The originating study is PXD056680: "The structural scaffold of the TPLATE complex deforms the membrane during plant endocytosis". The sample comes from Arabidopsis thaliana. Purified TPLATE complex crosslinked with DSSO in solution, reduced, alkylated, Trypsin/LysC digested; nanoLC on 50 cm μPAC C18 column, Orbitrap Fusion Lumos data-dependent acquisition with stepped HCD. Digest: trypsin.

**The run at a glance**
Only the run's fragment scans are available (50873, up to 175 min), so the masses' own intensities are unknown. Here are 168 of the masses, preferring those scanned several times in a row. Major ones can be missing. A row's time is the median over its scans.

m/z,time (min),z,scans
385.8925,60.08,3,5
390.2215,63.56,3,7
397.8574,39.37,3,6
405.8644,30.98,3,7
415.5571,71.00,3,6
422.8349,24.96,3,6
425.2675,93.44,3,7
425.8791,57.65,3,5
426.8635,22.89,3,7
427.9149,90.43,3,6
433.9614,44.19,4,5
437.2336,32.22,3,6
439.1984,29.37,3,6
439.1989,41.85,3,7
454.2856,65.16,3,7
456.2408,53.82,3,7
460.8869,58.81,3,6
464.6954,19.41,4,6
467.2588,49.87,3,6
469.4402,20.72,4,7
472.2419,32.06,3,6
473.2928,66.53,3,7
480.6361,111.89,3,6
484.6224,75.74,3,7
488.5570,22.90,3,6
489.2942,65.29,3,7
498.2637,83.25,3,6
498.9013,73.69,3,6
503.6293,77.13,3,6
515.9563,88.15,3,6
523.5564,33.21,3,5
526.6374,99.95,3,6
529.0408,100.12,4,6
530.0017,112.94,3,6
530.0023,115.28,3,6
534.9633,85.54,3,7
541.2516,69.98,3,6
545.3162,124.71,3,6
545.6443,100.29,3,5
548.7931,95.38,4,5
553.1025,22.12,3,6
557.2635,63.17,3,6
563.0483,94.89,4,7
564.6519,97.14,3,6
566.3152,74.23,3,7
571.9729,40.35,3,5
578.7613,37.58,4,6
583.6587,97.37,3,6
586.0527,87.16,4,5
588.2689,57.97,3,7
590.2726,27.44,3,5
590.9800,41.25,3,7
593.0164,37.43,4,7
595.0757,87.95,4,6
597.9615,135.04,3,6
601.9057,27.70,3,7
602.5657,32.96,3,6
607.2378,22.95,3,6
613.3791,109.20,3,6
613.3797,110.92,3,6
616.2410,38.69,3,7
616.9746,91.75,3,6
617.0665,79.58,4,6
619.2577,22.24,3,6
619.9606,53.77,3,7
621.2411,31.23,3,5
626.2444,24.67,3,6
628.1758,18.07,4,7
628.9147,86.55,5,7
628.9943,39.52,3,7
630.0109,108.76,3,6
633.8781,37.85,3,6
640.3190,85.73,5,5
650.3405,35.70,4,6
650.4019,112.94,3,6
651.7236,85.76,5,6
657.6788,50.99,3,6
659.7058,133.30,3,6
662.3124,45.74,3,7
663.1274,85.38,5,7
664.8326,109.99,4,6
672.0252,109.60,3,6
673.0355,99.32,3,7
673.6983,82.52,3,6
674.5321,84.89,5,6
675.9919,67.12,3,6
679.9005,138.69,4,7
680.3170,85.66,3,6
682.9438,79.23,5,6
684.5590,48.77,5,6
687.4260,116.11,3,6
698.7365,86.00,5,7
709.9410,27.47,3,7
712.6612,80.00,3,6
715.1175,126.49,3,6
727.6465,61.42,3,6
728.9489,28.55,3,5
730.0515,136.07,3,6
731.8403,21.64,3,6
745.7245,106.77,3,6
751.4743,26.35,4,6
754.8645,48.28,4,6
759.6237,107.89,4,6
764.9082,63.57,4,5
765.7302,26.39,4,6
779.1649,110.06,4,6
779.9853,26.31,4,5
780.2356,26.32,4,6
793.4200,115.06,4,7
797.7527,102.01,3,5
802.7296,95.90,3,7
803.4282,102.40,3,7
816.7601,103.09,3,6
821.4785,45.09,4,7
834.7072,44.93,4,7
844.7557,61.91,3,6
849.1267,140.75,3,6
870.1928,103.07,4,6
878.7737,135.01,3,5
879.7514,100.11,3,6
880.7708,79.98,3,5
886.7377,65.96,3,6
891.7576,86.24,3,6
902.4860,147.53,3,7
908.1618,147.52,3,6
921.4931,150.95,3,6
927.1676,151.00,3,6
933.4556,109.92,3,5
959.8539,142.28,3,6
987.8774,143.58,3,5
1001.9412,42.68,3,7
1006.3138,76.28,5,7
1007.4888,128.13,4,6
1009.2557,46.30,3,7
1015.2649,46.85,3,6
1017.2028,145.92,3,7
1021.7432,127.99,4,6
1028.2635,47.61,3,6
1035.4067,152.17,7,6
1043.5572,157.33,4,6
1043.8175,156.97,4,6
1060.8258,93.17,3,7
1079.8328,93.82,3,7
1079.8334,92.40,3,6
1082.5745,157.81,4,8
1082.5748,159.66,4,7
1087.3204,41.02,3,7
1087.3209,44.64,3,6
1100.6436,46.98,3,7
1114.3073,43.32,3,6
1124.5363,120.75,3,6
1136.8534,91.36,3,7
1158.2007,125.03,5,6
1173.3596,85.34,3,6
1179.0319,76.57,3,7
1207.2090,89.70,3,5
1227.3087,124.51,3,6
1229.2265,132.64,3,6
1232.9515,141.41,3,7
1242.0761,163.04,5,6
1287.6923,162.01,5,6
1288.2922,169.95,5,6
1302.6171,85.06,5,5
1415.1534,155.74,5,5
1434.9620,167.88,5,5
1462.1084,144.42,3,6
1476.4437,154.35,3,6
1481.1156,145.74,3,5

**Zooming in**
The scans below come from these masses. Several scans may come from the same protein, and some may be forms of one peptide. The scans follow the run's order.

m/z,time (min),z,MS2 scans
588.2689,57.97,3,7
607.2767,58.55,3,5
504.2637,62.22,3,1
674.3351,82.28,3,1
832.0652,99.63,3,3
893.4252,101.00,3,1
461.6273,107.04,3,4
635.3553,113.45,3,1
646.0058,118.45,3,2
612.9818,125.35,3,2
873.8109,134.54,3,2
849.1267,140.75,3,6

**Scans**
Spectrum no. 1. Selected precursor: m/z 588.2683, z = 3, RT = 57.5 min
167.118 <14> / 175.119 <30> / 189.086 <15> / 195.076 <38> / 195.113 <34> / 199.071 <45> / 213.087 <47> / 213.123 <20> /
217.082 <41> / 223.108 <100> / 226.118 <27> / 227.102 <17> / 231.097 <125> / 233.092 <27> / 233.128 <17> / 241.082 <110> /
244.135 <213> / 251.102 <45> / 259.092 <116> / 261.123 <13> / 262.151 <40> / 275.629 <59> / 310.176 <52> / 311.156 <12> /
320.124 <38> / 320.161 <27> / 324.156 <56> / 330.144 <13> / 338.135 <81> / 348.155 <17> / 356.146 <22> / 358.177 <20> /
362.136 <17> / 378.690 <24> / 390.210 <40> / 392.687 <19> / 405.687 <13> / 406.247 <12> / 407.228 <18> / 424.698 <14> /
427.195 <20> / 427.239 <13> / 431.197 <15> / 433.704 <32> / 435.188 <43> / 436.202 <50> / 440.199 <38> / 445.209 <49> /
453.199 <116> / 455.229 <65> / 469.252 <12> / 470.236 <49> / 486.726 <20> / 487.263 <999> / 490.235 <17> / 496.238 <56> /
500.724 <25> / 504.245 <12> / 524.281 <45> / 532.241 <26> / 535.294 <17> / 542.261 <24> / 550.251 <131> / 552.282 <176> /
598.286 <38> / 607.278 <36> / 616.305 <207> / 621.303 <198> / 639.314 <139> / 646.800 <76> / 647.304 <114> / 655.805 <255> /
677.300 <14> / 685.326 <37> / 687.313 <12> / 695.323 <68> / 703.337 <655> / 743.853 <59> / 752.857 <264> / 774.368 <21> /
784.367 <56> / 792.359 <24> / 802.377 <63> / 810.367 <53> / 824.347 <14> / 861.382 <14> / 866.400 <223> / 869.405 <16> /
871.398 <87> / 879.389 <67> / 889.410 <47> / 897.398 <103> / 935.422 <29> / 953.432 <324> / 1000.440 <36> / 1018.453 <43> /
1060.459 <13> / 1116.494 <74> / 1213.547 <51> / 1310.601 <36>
Assigned peaks: y1 +R = 175.12; y2 +S = 262.15; y3 +Q = 390.21; y4 +P = 487.26; y4++ = 244.14; y5 +E = 616.31; y6 +S = 703.34; y7 +Y = 866.40; y7++ = 433.70; y8 +S = 953.43; y9 +Y = 1116.49; y10 +P = 1213.55; y10++ = 607.28; y11 +P = 1310.60; y11++ = 655.81; y13++ +PP = 752.86; b2 +EE = 259.09; b3 +P = 356.15; b4 +P = 453.20; b5 +P = 550.25; b6 +P = 647.30; b7 +Y = 810.37; b8 +S = 897.40; b9 +Y = 1060.46; y4-H2O = 469.25; y4-NH3 = 470.24; y6-H2O = 685.33; y7-H2O++ = 424.70; y8-H2O = 935.42; y11-H2O++ = 646.80; y12-H2O++ = 695.32; y13-H2O++ = 743.85; b2-H2O = 241.08; b3-H2O = 338.14; b4-H2O = 435.19; b5-H2O = 532.24; b7-H2O = 792.36; b8-H2O = 879.39; a2 = 231.10; a8 = 869.41; PP-CO internal = 167.12; SE-CO internal = 189.09; PP internal = 195.11; SE-H2O internal = 199.07; SE internal = 217.08; YS-CO internal = 223.11; PQ internal = 226.12; EP internal = 227.10; YS-H2O internal = 233.09; PY-CO internal = 233.13; YS internal = 251.10; PY internal = 261.12; EPP internal = 324.16; PYS-H2O internal = 330.14; PYS internal = 348.16; PPY internal = 358.18; PPYS internal = 445.21; PPPY internal = 455.23; PPPYS internal = 542.26; PPPPY internal = 552.28; PPPPYS internal = 639.31
Possible sequences:
1. EEPPPPYSYSEPQSR - confident

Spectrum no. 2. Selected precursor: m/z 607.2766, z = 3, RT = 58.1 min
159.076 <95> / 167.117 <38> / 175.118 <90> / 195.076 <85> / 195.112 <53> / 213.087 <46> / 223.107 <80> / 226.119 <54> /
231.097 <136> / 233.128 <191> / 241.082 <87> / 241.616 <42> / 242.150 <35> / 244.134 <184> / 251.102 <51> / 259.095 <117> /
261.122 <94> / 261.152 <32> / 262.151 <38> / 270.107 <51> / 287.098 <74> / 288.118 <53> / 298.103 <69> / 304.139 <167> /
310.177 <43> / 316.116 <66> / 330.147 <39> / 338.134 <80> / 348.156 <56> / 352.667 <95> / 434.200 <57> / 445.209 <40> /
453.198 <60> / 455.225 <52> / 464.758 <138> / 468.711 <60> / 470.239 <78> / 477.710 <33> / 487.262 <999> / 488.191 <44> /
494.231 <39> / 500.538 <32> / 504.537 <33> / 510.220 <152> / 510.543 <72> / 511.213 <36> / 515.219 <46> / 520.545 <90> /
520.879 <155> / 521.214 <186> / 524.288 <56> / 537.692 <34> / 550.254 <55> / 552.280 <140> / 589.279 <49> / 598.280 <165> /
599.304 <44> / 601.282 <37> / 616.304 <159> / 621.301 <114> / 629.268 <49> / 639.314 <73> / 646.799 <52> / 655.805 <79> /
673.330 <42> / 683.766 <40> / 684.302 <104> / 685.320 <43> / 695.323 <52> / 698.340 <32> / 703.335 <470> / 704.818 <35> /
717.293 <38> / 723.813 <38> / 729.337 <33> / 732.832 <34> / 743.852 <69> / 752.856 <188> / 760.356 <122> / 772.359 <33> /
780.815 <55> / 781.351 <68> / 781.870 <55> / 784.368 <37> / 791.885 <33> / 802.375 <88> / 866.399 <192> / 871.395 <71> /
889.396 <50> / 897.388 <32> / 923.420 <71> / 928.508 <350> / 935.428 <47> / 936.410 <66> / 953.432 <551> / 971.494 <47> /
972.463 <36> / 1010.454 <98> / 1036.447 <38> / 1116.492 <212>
Assigned peaks: y1 +R = 175.12; y2 +S = 262.15; y4 +PQ = 487.26; y4++ = 244.13; y5 +E = 616.30; y6 +S = 703.34; y7 +Y = 866.40; y8 +S = 953.43; y9 +Y = 1116.49; y11++ +PP = 655.81; y13++ +PP = 752.86; b2 +[Carbamidomethyl]-EE = 316.12; b4 +PP = 510.22; y4-NH3 = 470.24; y6-H2O = 685.32; y8-H2O = 935.43; y8-NH3++ = 468.71; y11-H2O++ = 646.80; y12-H2O++ = 695.32; y13-H2O++ = 743.85; b2-H2O = 298.10; b8-H2O = 936.41; a1 = 159.08; a2 = 288.12; PP-CO internal = 167.12; PP internal = 195.11; YS-CO internal = 223.11; PQ internal = 226.12; PY-CO internal = 233.13; YS internal = 251.10; PY internal = 261.12; PYS-H2O internal = 330.15; SYS internal = 338.13; PYS internal = 348.16; PPYS internal = 445.21; PPPPY internal = 552.28; PPPPYS internal = 639.31
Possible sequences:
1. [Carbamidomethyl]-EEPPPPYSYSEPQSR - possible
2. EE[Carbamidomethyl]PPPPYSYSEPQSR - unlikely
3. E[Carbamidomethyl]EPPPPYSYSEPQSR - unlikely

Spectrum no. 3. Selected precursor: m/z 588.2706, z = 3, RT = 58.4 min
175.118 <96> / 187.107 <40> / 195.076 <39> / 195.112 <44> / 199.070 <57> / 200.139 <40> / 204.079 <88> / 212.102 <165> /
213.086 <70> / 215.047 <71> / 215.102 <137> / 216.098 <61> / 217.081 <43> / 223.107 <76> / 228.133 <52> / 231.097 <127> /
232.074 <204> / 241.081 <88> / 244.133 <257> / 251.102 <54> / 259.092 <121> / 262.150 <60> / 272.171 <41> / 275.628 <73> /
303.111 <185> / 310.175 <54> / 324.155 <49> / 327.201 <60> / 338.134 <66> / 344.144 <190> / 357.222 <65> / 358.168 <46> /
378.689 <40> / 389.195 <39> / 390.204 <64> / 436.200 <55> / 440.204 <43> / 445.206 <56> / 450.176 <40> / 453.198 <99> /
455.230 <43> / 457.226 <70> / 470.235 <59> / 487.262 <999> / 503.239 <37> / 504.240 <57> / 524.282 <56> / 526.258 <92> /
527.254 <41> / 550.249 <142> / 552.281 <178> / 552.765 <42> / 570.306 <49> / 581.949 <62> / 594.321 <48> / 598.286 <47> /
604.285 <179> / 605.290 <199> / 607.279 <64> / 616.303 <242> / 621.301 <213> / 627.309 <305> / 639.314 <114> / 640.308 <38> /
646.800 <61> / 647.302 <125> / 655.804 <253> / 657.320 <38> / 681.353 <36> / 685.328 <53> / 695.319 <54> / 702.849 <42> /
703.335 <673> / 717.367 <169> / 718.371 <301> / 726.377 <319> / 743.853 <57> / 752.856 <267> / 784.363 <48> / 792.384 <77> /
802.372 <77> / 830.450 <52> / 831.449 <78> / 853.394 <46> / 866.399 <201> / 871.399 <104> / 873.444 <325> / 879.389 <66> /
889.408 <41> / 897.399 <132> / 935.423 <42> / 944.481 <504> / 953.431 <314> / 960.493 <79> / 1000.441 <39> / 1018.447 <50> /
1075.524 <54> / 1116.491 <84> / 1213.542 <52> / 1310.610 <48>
Same precursor as scan 1. Shared peaks include that scan's y7, y8, y9, y10, y10++, y11, y11++ and y13++.
Assigned peaks: y1 +R = 175.12; y2 +S = 262.15; y3 +Q = 390.20; y4 +P = 487.26; y4++ = 244.13; y5 +E = 616.30; y6 +S = 703.34; y7 +Y = 866.40; y8 +S = 953.43; y9 +Y = 1116.49; y10 +P = 1213.54; y10++ = 607.28; y11 +P = 1310.61; y11++ = 655.80; y13++ +PP = 752.86; b2 +EE = 259.09; b4 +PP = 453.20; b5 +P = 550.25; b6 +P = 647.30; b8 +YS = 897.40; y4-NH3 = 470.24; y6-H2O = 685.33; y8-H2O = 935.42; y11-H2O++ = 646.80; y12-H2O++ = 695.32; y13-H2O++ = 743.85; b2-H2O = 241.08; b3-H2O = 338.13; b8-H2O = 879.39; a2 = 231.10; PP internal = 195.11; SE-H2O internal = 199.07; QS internal = 216.10; SE internal = 217.08; YS-CO internal = 223.11; YS internal = 251.10; EPP internal = 324.16; PPYS internal = 445.21; PPPY internal = 455.23; PPPPY internal = 552.28; PPPPYS internal = 639.31
Possible sequences:
1. EEPPPPYSYSEPQSR - confident

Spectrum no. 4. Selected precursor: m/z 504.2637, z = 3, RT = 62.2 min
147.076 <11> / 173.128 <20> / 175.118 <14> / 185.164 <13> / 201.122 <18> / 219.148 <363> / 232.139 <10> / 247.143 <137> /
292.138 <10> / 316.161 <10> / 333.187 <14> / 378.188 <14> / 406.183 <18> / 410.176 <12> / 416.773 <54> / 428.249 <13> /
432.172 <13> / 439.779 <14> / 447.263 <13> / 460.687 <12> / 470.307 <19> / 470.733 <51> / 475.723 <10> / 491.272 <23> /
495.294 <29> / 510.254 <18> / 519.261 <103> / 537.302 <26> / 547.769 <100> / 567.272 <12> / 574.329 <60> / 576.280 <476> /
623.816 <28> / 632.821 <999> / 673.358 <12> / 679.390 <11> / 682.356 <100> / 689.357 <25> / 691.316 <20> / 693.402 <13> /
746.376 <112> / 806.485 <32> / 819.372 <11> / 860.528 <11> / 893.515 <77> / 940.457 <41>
Assigned peaks: y1 +R = 175.12; y2 +G = 232.14; y3 +T = 333.19; y6 +AGL = 574.33; y7 +D = 689.36; y8 +G = 746.38; y9 +H[Carbamidomethyl] = 940.46; y9++ = 470.73; y10++ +P = 519.26; y11++ +G = 547.77; y12++ +G = 576.28; y13++ +I = 632.82; y14++ +V = 682.36; b2 +FV = 247.14; y3-NH3 = 316.16; y10-H2O++ = 510.25; y12-H2O++ = 567.27; y13-H2O++ = 623.82; a2 = 219.15; PH[Carbamidomethyl] internal = 292.14; GGPH[Carbamidomethyl] internal = 406.18
Possible sequences:
1. FVIGGPH[Carbamidomethyl]GDAGLTGR - probable

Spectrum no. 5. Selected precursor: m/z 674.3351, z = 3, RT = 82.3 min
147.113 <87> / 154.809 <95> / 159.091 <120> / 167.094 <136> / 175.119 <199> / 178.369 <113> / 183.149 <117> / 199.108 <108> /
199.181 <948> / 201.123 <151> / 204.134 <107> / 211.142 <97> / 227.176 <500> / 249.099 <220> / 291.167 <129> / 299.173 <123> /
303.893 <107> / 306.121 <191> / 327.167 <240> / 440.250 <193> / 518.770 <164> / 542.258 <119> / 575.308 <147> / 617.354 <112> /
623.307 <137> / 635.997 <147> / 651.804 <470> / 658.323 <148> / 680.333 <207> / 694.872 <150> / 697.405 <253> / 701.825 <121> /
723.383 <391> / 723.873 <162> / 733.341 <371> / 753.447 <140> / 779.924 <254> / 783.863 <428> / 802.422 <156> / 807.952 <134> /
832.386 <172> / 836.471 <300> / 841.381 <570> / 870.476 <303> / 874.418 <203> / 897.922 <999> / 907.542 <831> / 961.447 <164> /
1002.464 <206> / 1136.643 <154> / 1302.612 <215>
Assigned peaks: y1 +K = 147.11; y2 +G = 204.13; y3 +S = 291.17; y7 = 623.31; y8 +G = 680.33; y9 +H[Carbamidomethyl] = 874.42; y11 +GA = 1002.46; y14 +GGW = 1302.61; y14++ = 651.80; y15++ +Y = 733.34; y16++ +T = 783.86; y17++ +D = 841.38; y18++ +I = 897.92; b2 +II = 227.18; a2 = 199.18; imm(W) = 159.09
Possible sequences:
1. IIIDTYGGWGAH[Carbamidomethyl]GGGAFSGK - likely

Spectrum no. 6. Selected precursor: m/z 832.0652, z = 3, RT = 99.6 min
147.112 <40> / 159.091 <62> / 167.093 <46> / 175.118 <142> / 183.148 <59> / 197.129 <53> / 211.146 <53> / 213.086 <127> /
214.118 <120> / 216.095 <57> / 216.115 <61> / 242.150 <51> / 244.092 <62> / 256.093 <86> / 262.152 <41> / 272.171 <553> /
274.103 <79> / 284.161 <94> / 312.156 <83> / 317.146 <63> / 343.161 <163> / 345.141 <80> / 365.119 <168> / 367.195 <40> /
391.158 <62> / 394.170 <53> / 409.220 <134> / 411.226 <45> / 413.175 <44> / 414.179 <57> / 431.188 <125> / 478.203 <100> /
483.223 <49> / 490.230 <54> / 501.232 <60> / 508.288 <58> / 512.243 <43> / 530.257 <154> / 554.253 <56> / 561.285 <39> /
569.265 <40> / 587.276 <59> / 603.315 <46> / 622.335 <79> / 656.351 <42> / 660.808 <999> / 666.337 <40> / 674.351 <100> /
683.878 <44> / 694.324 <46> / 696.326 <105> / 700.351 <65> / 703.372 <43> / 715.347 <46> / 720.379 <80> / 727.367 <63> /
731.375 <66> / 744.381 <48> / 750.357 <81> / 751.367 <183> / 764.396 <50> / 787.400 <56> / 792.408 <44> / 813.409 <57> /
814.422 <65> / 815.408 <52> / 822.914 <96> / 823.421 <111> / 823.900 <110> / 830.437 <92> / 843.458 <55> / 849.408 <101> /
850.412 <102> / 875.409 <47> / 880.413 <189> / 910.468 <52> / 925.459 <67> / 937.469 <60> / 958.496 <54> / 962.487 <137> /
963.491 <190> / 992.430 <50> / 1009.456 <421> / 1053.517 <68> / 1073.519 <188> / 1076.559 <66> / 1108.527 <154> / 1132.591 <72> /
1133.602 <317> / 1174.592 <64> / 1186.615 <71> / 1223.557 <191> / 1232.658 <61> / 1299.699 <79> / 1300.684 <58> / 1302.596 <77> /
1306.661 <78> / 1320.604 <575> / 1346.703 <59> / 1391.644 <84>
Assigned peaks: y1 +R = 175.12; y2 +S = 262.15; y3 +F = 409.22; y4 +V = 508.29; y5 +N = 622.34; y6 +E = 751.37; y7 +E = 880.41; y8 +E = 1009.46; y9 +V = 1108.53; y10 +D = 1223.56; y11 +P = 1320.60; y11++ = 660.81; y12 +A = 1391.64; y12++ = 696.33; b2 +VN = 214.12; b3 +E = 343.16; b4 +F = 490.23; b5 +I = 603.32; b6 +A = 674.35; b7 +G = 731.38; b8 +V = 830.44; y8-NH3 = 992.43; y11-H2O = 1302.60; b8-NH3 = 813.41; a7 = 703.37; PD internal = 213.09; IAG internal = 242.15; NE internal = 244.09; GTD-H2O internal = 256.09; GTD internal = 274.10; PDV internal = 312.16; GTDA internal = 345.14; NEF internal = 391.16
Possible sequences:
1. VNEFIAGVGTDAPDVEEENVFSR - confident

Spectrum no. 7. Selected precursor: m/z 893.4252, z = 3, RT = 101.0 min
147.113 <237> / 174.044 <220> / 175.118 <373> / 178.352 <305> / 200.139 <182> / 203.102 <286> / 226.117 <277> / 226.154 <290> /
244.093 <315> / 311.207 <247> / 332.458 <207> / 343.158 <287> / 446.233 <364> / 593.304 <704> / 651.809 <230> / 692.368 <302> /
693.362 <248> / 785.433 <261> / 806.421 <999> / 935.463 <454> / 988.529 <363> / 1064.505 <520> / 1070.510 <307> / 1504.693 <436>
Compared with scan 6, this peptide measures about 184.08 Da heavier. Shared peaks include that scan's b3. Shifted by that mass: scan 6's y2 to 446.23 (y4 here), y3 to 593.30 (y5 here), y4 to 692.37 (y6 here), y5 to 806.42 (y7 here), y6 to 935.46 (y8 here).
Assigned peaks: y2 +PS = 203.10; y4 +SR = 446.23; y5 +F = 593.30; y6 +V = 692.37; y7 +N = 806.42; y8 +E = 935.46; y9 +E = 1064.51; y13 = 1504.69; b3 +VNE = 343.16; b10 = 988.53; NE internal = 244.09
Possible sequences:
1. VNEFIAGVGTDAPDVEEENVFSRPS - probable

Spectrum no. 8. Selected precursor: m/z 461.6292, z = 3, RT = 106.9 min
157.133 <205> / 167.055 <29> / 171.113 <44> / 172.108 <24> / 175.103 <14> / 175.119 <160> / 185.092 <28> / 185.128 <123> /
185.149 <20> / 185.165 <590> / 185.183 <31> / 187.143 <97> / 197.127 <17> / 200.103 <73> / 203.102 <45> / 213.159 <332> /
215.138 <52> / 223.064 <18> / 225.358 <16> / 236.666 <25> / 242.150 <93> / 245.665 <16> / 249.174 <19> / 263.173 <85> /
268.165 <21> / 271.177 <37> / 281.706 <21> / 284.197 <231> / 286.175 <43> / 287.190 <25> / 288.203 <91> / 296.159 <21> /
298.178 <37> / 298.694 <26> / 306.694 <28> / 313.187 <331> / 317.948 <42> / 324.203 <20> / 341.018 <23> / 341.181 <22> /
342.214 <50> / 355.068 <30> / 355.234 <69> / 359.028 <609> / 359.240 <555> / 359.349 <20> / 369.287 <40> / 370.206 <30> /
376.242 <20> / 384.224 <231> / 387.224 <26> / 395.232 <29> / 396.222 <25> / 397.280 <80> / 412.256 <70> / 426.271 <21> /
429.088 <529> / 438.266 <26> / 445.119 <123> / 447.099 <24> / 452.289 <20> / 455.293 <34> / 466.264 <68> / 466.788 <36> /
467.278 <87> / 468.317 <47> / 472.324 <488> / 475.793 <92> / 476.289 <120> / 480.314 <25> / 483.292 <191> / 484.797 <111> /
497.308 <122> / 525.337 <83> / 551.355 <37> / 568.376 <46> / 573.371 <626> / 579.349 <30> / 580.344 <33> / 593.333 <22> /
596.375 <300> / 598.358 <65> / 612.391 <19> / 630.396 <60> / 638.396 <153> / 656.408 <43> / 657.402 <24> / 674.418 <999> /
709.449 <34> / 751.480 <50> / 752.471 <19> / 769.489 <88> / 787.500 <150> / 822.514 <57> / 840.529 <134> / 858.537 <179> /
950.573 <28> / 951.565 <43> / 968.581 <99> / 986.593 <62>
Assigned peaks: y1 +R = 175.12; y2 +I = 288.20; y3 +A = 359.24; y4 +I = 472.32; y4++ = 236.67; y5 +T = 573.37; y5++ = 287.19; y6 +T = 674.42; y7 +L = 787.50; y8 +A = 858.54; y9 +Q = 986.59; b2 +IV = 213.16; b3 +A = 284.20; b4 +I = 397.28; b5 +Q = 525.34; b6 +A = 596.38; y2-NH3 = 271.18; y3-NH3 = 342.21; y4-NH3 = 455.29; y6-H2O = 656.41; y7-H2O = 769.49; y8-H2O = 840.53; y9-H2O = 968.58; y9-H2O++ = 484.80; b6-NH3 = 579.35; a2 = 185.17; a4 = 369.29; a6 = 568.38; AI-CO internal = 157.13; VA internal = 171.11; QA-CO internal = 172.11; TT-H2O internal = 185.09; AI internal = 185.13; LT-CO internal = 187.14; LT-H2O internal = 197.13; QA internal = 200.10; TT internal = 203.10; LT internal = 215.14; IQ internal = 242.15; ALT-H2O internal = 268.17; ALT internal = 286.18; AIQ internal = 313.19; AIQA internal = 384.22; ALTT internal = 387.22; VAIQ internal = 412.26; IQAL internal = 426.27
Possible sequences:
1. IVAIQALTTIAIR - confident

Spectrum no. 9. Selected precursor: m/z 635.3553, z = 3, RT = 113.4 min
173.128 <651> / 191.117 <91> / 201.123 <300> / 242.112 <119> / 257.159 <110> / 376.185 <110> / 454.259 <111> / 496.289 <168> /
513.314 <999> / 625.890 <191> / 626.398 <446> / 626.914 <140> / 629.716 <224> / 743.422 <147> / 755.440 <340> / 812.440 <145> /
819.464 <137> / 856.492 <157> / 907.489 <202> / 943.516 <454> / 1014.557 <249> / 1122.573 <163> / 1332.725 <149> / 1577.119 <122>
Assigned peaks: y4 = 513.31; y4++ = 257.16; y5 +L = 626.40; y6 +E = 755.44; y7 +T = 856.49; y8 +S = 943.52; y9 +A = 1014.56; b2 +TV = 201.12; b8 = 743.42; y4-NH3 = 496.29; a2 = 173.13
Possible sequences:
1. TVTSAIGLFASTELPLQR - probable

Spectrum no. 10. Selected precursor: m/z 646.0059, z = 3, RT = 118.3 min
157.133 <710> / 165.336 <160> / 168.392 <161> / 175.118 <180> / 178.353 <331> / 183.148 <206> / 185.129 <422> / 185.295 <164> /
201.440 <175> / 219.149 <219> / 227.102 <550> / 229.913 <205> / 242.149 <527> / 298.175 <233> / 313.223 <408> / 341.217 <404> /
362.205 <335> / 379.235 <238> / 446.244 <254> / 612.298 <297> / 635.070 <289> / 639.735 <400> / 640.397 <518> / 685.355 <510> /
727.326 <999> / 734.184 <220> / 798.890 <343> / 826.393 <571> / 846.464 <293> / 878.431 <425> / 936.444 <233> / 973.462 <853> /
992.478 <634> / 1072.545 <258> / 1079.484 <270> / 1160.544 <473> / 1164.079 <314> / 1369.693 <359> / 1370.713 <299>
Assigned peaks: y4 = 362.21; y6 +SY = 612.30; y7 +D = 727.33; y8 +V = 826.39; y9 +F = 973.46; y10 +V = 1072.55; y13 +PLS = 1369.69; y13++ = 685.36; b2 +AI = 185.13; b3 +G = 242.15; b4 +V = 341.22; b9-H2O = 846.46; a2 = 157.13; a4 = 313.22; PE internal = 227.10; PLS internal = 298.18
Possible sequences:
1. AIGVPEPLSVFVDSYGTGK - confident

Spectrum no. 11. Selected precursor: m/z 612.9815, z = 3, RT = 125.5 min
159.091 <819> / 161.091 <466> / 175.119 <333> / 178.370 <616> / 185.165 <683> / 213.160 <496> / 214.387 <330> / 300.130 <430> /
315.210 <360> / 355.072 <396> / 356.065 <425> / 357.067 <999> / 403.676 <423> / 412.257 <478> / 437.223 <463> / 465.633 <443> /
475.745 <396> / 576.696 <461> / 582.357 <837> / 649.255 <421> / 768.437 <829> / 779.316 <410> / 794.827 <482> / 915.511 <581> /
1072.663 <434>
Assigned peaks: y2 +AA = 161.09; b2 +LV = 213.16; b4 +QA = 412.26; b6 +AV = 582.36; b7 +W = 768.44; b8 +F = 915.51; a2 = 185.17; NAN internal = 300.13; imm(W) = 159.09
Possible sequences:
1. LVQAAVWFLGENANYAA - probable

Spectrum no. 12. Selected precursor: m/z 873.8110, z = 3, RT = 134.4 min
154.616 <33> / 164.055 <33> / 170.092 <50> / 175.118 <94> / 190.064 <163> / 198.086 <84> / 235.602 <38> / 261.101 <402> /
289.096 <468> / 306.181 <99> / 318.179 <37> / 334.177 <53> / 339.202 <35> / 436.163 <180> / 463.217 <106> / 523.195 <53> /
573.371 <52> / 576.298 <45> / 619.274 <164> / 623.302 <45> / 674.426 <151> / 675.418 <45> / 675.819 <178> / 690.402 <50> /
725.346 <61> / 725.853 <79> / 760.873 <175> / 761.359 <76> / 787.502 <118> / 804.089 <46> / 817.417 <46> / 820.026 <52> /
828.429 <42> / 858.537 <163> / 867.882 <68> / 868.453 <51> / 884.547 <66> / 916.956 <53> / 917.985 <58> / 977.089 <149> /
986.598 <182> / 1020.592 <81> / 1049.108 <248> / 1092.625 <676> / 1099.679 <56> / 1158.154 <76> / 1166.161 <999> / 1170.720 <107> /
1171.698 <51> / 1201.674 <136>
Relative to scan 8, this peptide measures about 1236.55 Da heavier. The peaks in common include scan 8's y1, y5, y6, y7, y8 and y9.
Assigned peaks: y1 +R = 175.12; y5 = 573.37; y6 +T = 674.43; y7 +L = 787.50; y8 +A = 858.54; y9 +Q = 986.60; y10 +I = 1099.68; y11 +A = 1170.72; y17++ = 977.09; y18++ +S = 1020.59; y19++ +G = 1049.11; y20++ +S = 1092.63; y21++ +F = 1166.16; y22++ +A = 1201.67; b2 +[Carbamidomethyl]-C[Carbamidomethyl]A = 289.10; b3 +F = 436.16; b4 +S = 523.20; b10++ = 619.27; b11++ +I = 675.82; b12++ +V = 725.35; b13++ +A = 760.87; b14++ +I = 817.42; b16++ +QA = 916.96; a1 = 190.06; a2 = 261.10; b12++ isotope = 725.85
Possible sequences:
1. [Carbamidomethyl]-C[Carbamidomethyl]AFSGSWEVRIVAIQALTTIAIR - probable

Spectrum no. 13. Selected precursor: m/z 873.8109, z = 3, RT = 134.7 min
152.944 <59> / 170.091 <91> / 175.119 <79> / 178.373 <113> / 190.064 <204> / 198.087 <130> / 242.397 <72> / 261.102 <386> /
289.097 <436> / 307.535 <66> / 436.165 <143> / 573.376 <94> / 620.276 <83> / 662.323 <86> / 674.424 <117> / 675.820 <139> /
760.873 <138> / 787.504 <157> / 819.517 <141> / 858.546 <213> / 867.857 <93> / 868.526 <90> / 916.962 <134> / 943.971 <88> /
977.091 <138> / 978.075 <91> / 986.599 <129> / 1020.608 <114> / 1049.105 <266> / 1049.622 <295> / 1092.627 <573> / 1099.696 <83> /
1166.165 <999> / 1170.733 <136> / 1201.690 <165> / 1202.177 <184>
Same precursor as scan 12 and at about the same time. Recurring here: that scan's y10, y11, y17++, y18++, y19++, y20++, y21++ and y22++.
Assigned peaks: y1 +R = 175.12; y5 = 573.38; y6 +T = 674.42; y7 +L = 787.50; y8 +A = 858.55; y9 +Q = 986.60; y10 +I = 1099.70; y11 +A = 1170.73; y15++ = 819.52; y17++ +WE = 977.09; y18++ +S = 1020.61; y19++ +G = 1049.11; y20++ +S = 1092.63; y21++ +F = 1166.17; y22++ +A = 1201.69; b2 +[Carbamidomethyl]-C[Carbamidomethyl]A = 289.10; b3 +F = 436.17; b11++ = 675.82; b13++ +VA = 760.87; b16++ +IQA = 916.96; a1 = 190.06; a2 = 261.10
Possible sequences:
1. [Carbamidomethyl]-C[Carbamidomethyl]AFSGSWEVRIVAIQALTTIAIR - probable

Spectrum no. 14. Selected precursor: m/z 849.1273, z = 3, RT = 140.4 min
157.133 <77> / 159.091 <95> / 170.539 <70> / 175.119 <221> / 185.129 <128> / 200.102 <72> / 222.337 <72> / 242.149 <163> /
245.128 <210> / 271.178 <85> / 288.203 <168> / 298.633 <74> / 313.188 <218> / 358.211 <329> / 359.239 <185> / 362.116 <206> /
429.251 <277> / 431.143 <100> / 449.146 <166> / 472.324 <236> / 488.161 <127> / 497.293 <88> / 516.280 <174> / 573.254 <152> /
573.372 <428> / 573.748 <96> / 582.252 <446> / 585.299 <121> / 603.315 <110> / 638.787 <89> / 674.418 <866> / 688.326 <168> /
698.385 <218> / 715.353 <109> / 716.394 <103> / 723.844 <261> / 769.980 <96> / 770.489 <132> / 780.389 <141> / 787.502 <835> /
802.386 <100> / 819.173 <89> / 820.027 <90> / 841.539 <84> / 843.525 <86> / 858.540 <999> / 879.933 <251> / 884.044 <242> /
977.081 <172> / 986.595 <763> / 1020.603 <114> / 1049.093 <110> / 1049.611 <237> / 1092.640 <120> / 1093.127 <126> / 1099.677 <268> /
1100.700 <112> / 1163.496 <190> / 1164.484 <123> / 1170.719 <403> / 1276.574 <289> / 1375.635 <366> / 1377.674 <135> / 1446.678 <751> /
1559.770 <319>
Against scan 13, this peptide measures about 74.05 Da lighter. The peaks in common include that scan's y7, y8, y9, y10, y11, y17++, y18++ and y20++. Shifted by that mass, divided by the ion's charge: scan 13's b3 to 362.12, b11++ to 638.79, b13++ to 723.84, b16++ to 879.93.
Assigned peaks: y1 +R = 175.12; y2 +I = 288.20; y3 +A = 359.24; y4 +I = 472.32; y5 +T = 573.37; y6 +T = 674.42; y7 +L = 787.50; y8 +A = 858.54; y9 +Q = 986.60; y10 +I = 1099.68; y11 +A = 1170.72; y14++ +RIV = 769.98; y16++ +EV = 884.04; y17++ +W = 977.08; y18++ +S = 1020.60; y20++ +SG = 1092.64; b3 +C[Pyro-carbamidomethyl]AF = 362.12; b4 +S = 449.15; b10 = 1163.50; b10++ = 582.25; b11 +I = 1276.57; b11++ = 638.79; b12 +V = 1375.64; b12++ = 688.33; b13 +A = 1446.68; b13++ = 723.84; b14 +I = 1559.77; b14++ = 780.39; b16++ +QA = 879.93; y2-NH3 = 271.18; b4-H2O = 431.14; b5-H2O = 488.16; AI-CO internal = 157.13; AI internal = 185.13; QA internal = 200.10; IQ internal = 242.15; AIQ internal = 313.19; imm(W) = 159.09
Possible sequences:
1. C[Pyro-carbamidomethyl]AFSGSWEVRIVAIQALTTIAIR - likely

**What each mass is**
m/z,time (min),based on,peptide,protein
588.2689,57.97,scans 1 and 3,EEPPPPYSYSEPQSR,SH3 domain-containing protein (A0A178VS05)
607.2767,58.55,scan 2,[Carbamidomethyl]-EEPPPPYSYSEPQSR (only a guess),"SH3 domain-containing protein (A0A178VS05), if the peptide is right"
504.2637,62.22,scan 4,FVIGGPH[Carbamidomethyl]GDAGLTGR,METK4 (or a close relative)
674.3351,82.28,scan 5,IIIDTYGGWGAH[Carbamidomethyl]GGGAFSGK (uncertain),"METK4 (or a close relative), if the peptide is right"
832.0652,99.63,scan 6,VNEFIAGVGTDAPDVEEENVFSR,SH3 domain-containing protein (A0A178VS05)
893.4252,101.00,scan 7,VNEFIAGVGTDAPDVEEENVFSRPS,SH3 domain-containing protein (A0A178VS05)
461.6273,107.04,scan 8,IVAIQALTTIAIR,SH3 domain-containing protein (A0A178VS05)
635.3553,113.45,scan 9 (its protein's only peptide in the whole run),TVTSAIGLFASTELPLQR,CLASP (rests on one peptide)
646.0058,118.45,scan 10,AIGVPEPLSVFVDSYGTGK,METK4
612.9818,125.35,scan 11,LVQAAVWFLGENANYAA,SH3 domain-containing protein (A0A178VS05)
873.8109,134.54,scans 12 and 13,[Carbamidomethyl]-C[Carbamidomethyl]AFSGSWEVRIVAIQALTTIAIR,SH3 domain-containing protein (A0A178VS05)
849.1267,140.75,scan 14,C[Pyro-carbamidomethyl]AFSGSWEVRIVAIQALTTIAIR (uncertain),"SH3 domain-containing protein (A0A178VS05), if the peptide is right"

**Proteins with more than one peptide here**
- Scans 1, 3, 6, 7, 8, 11, 12 and 13: 6 peptides of SH3 domain-containing protein (AXX17_At2g06100, A0A178VS05). These scans cover residues 714-730, 774-796, 988-1012 and 1094-1108 of its 1196 residues. Scans 2 and 14 may belong here too.
- Scans 4 and 10: 2 peptides of S-adenosylmethionine synthase 4 (METK4, Q9LUT2). These scans cover residues 238-252 and 309-327 of its 393 residues. 1 of the peptides could also come from a close relative. Scan 5 may belong here too.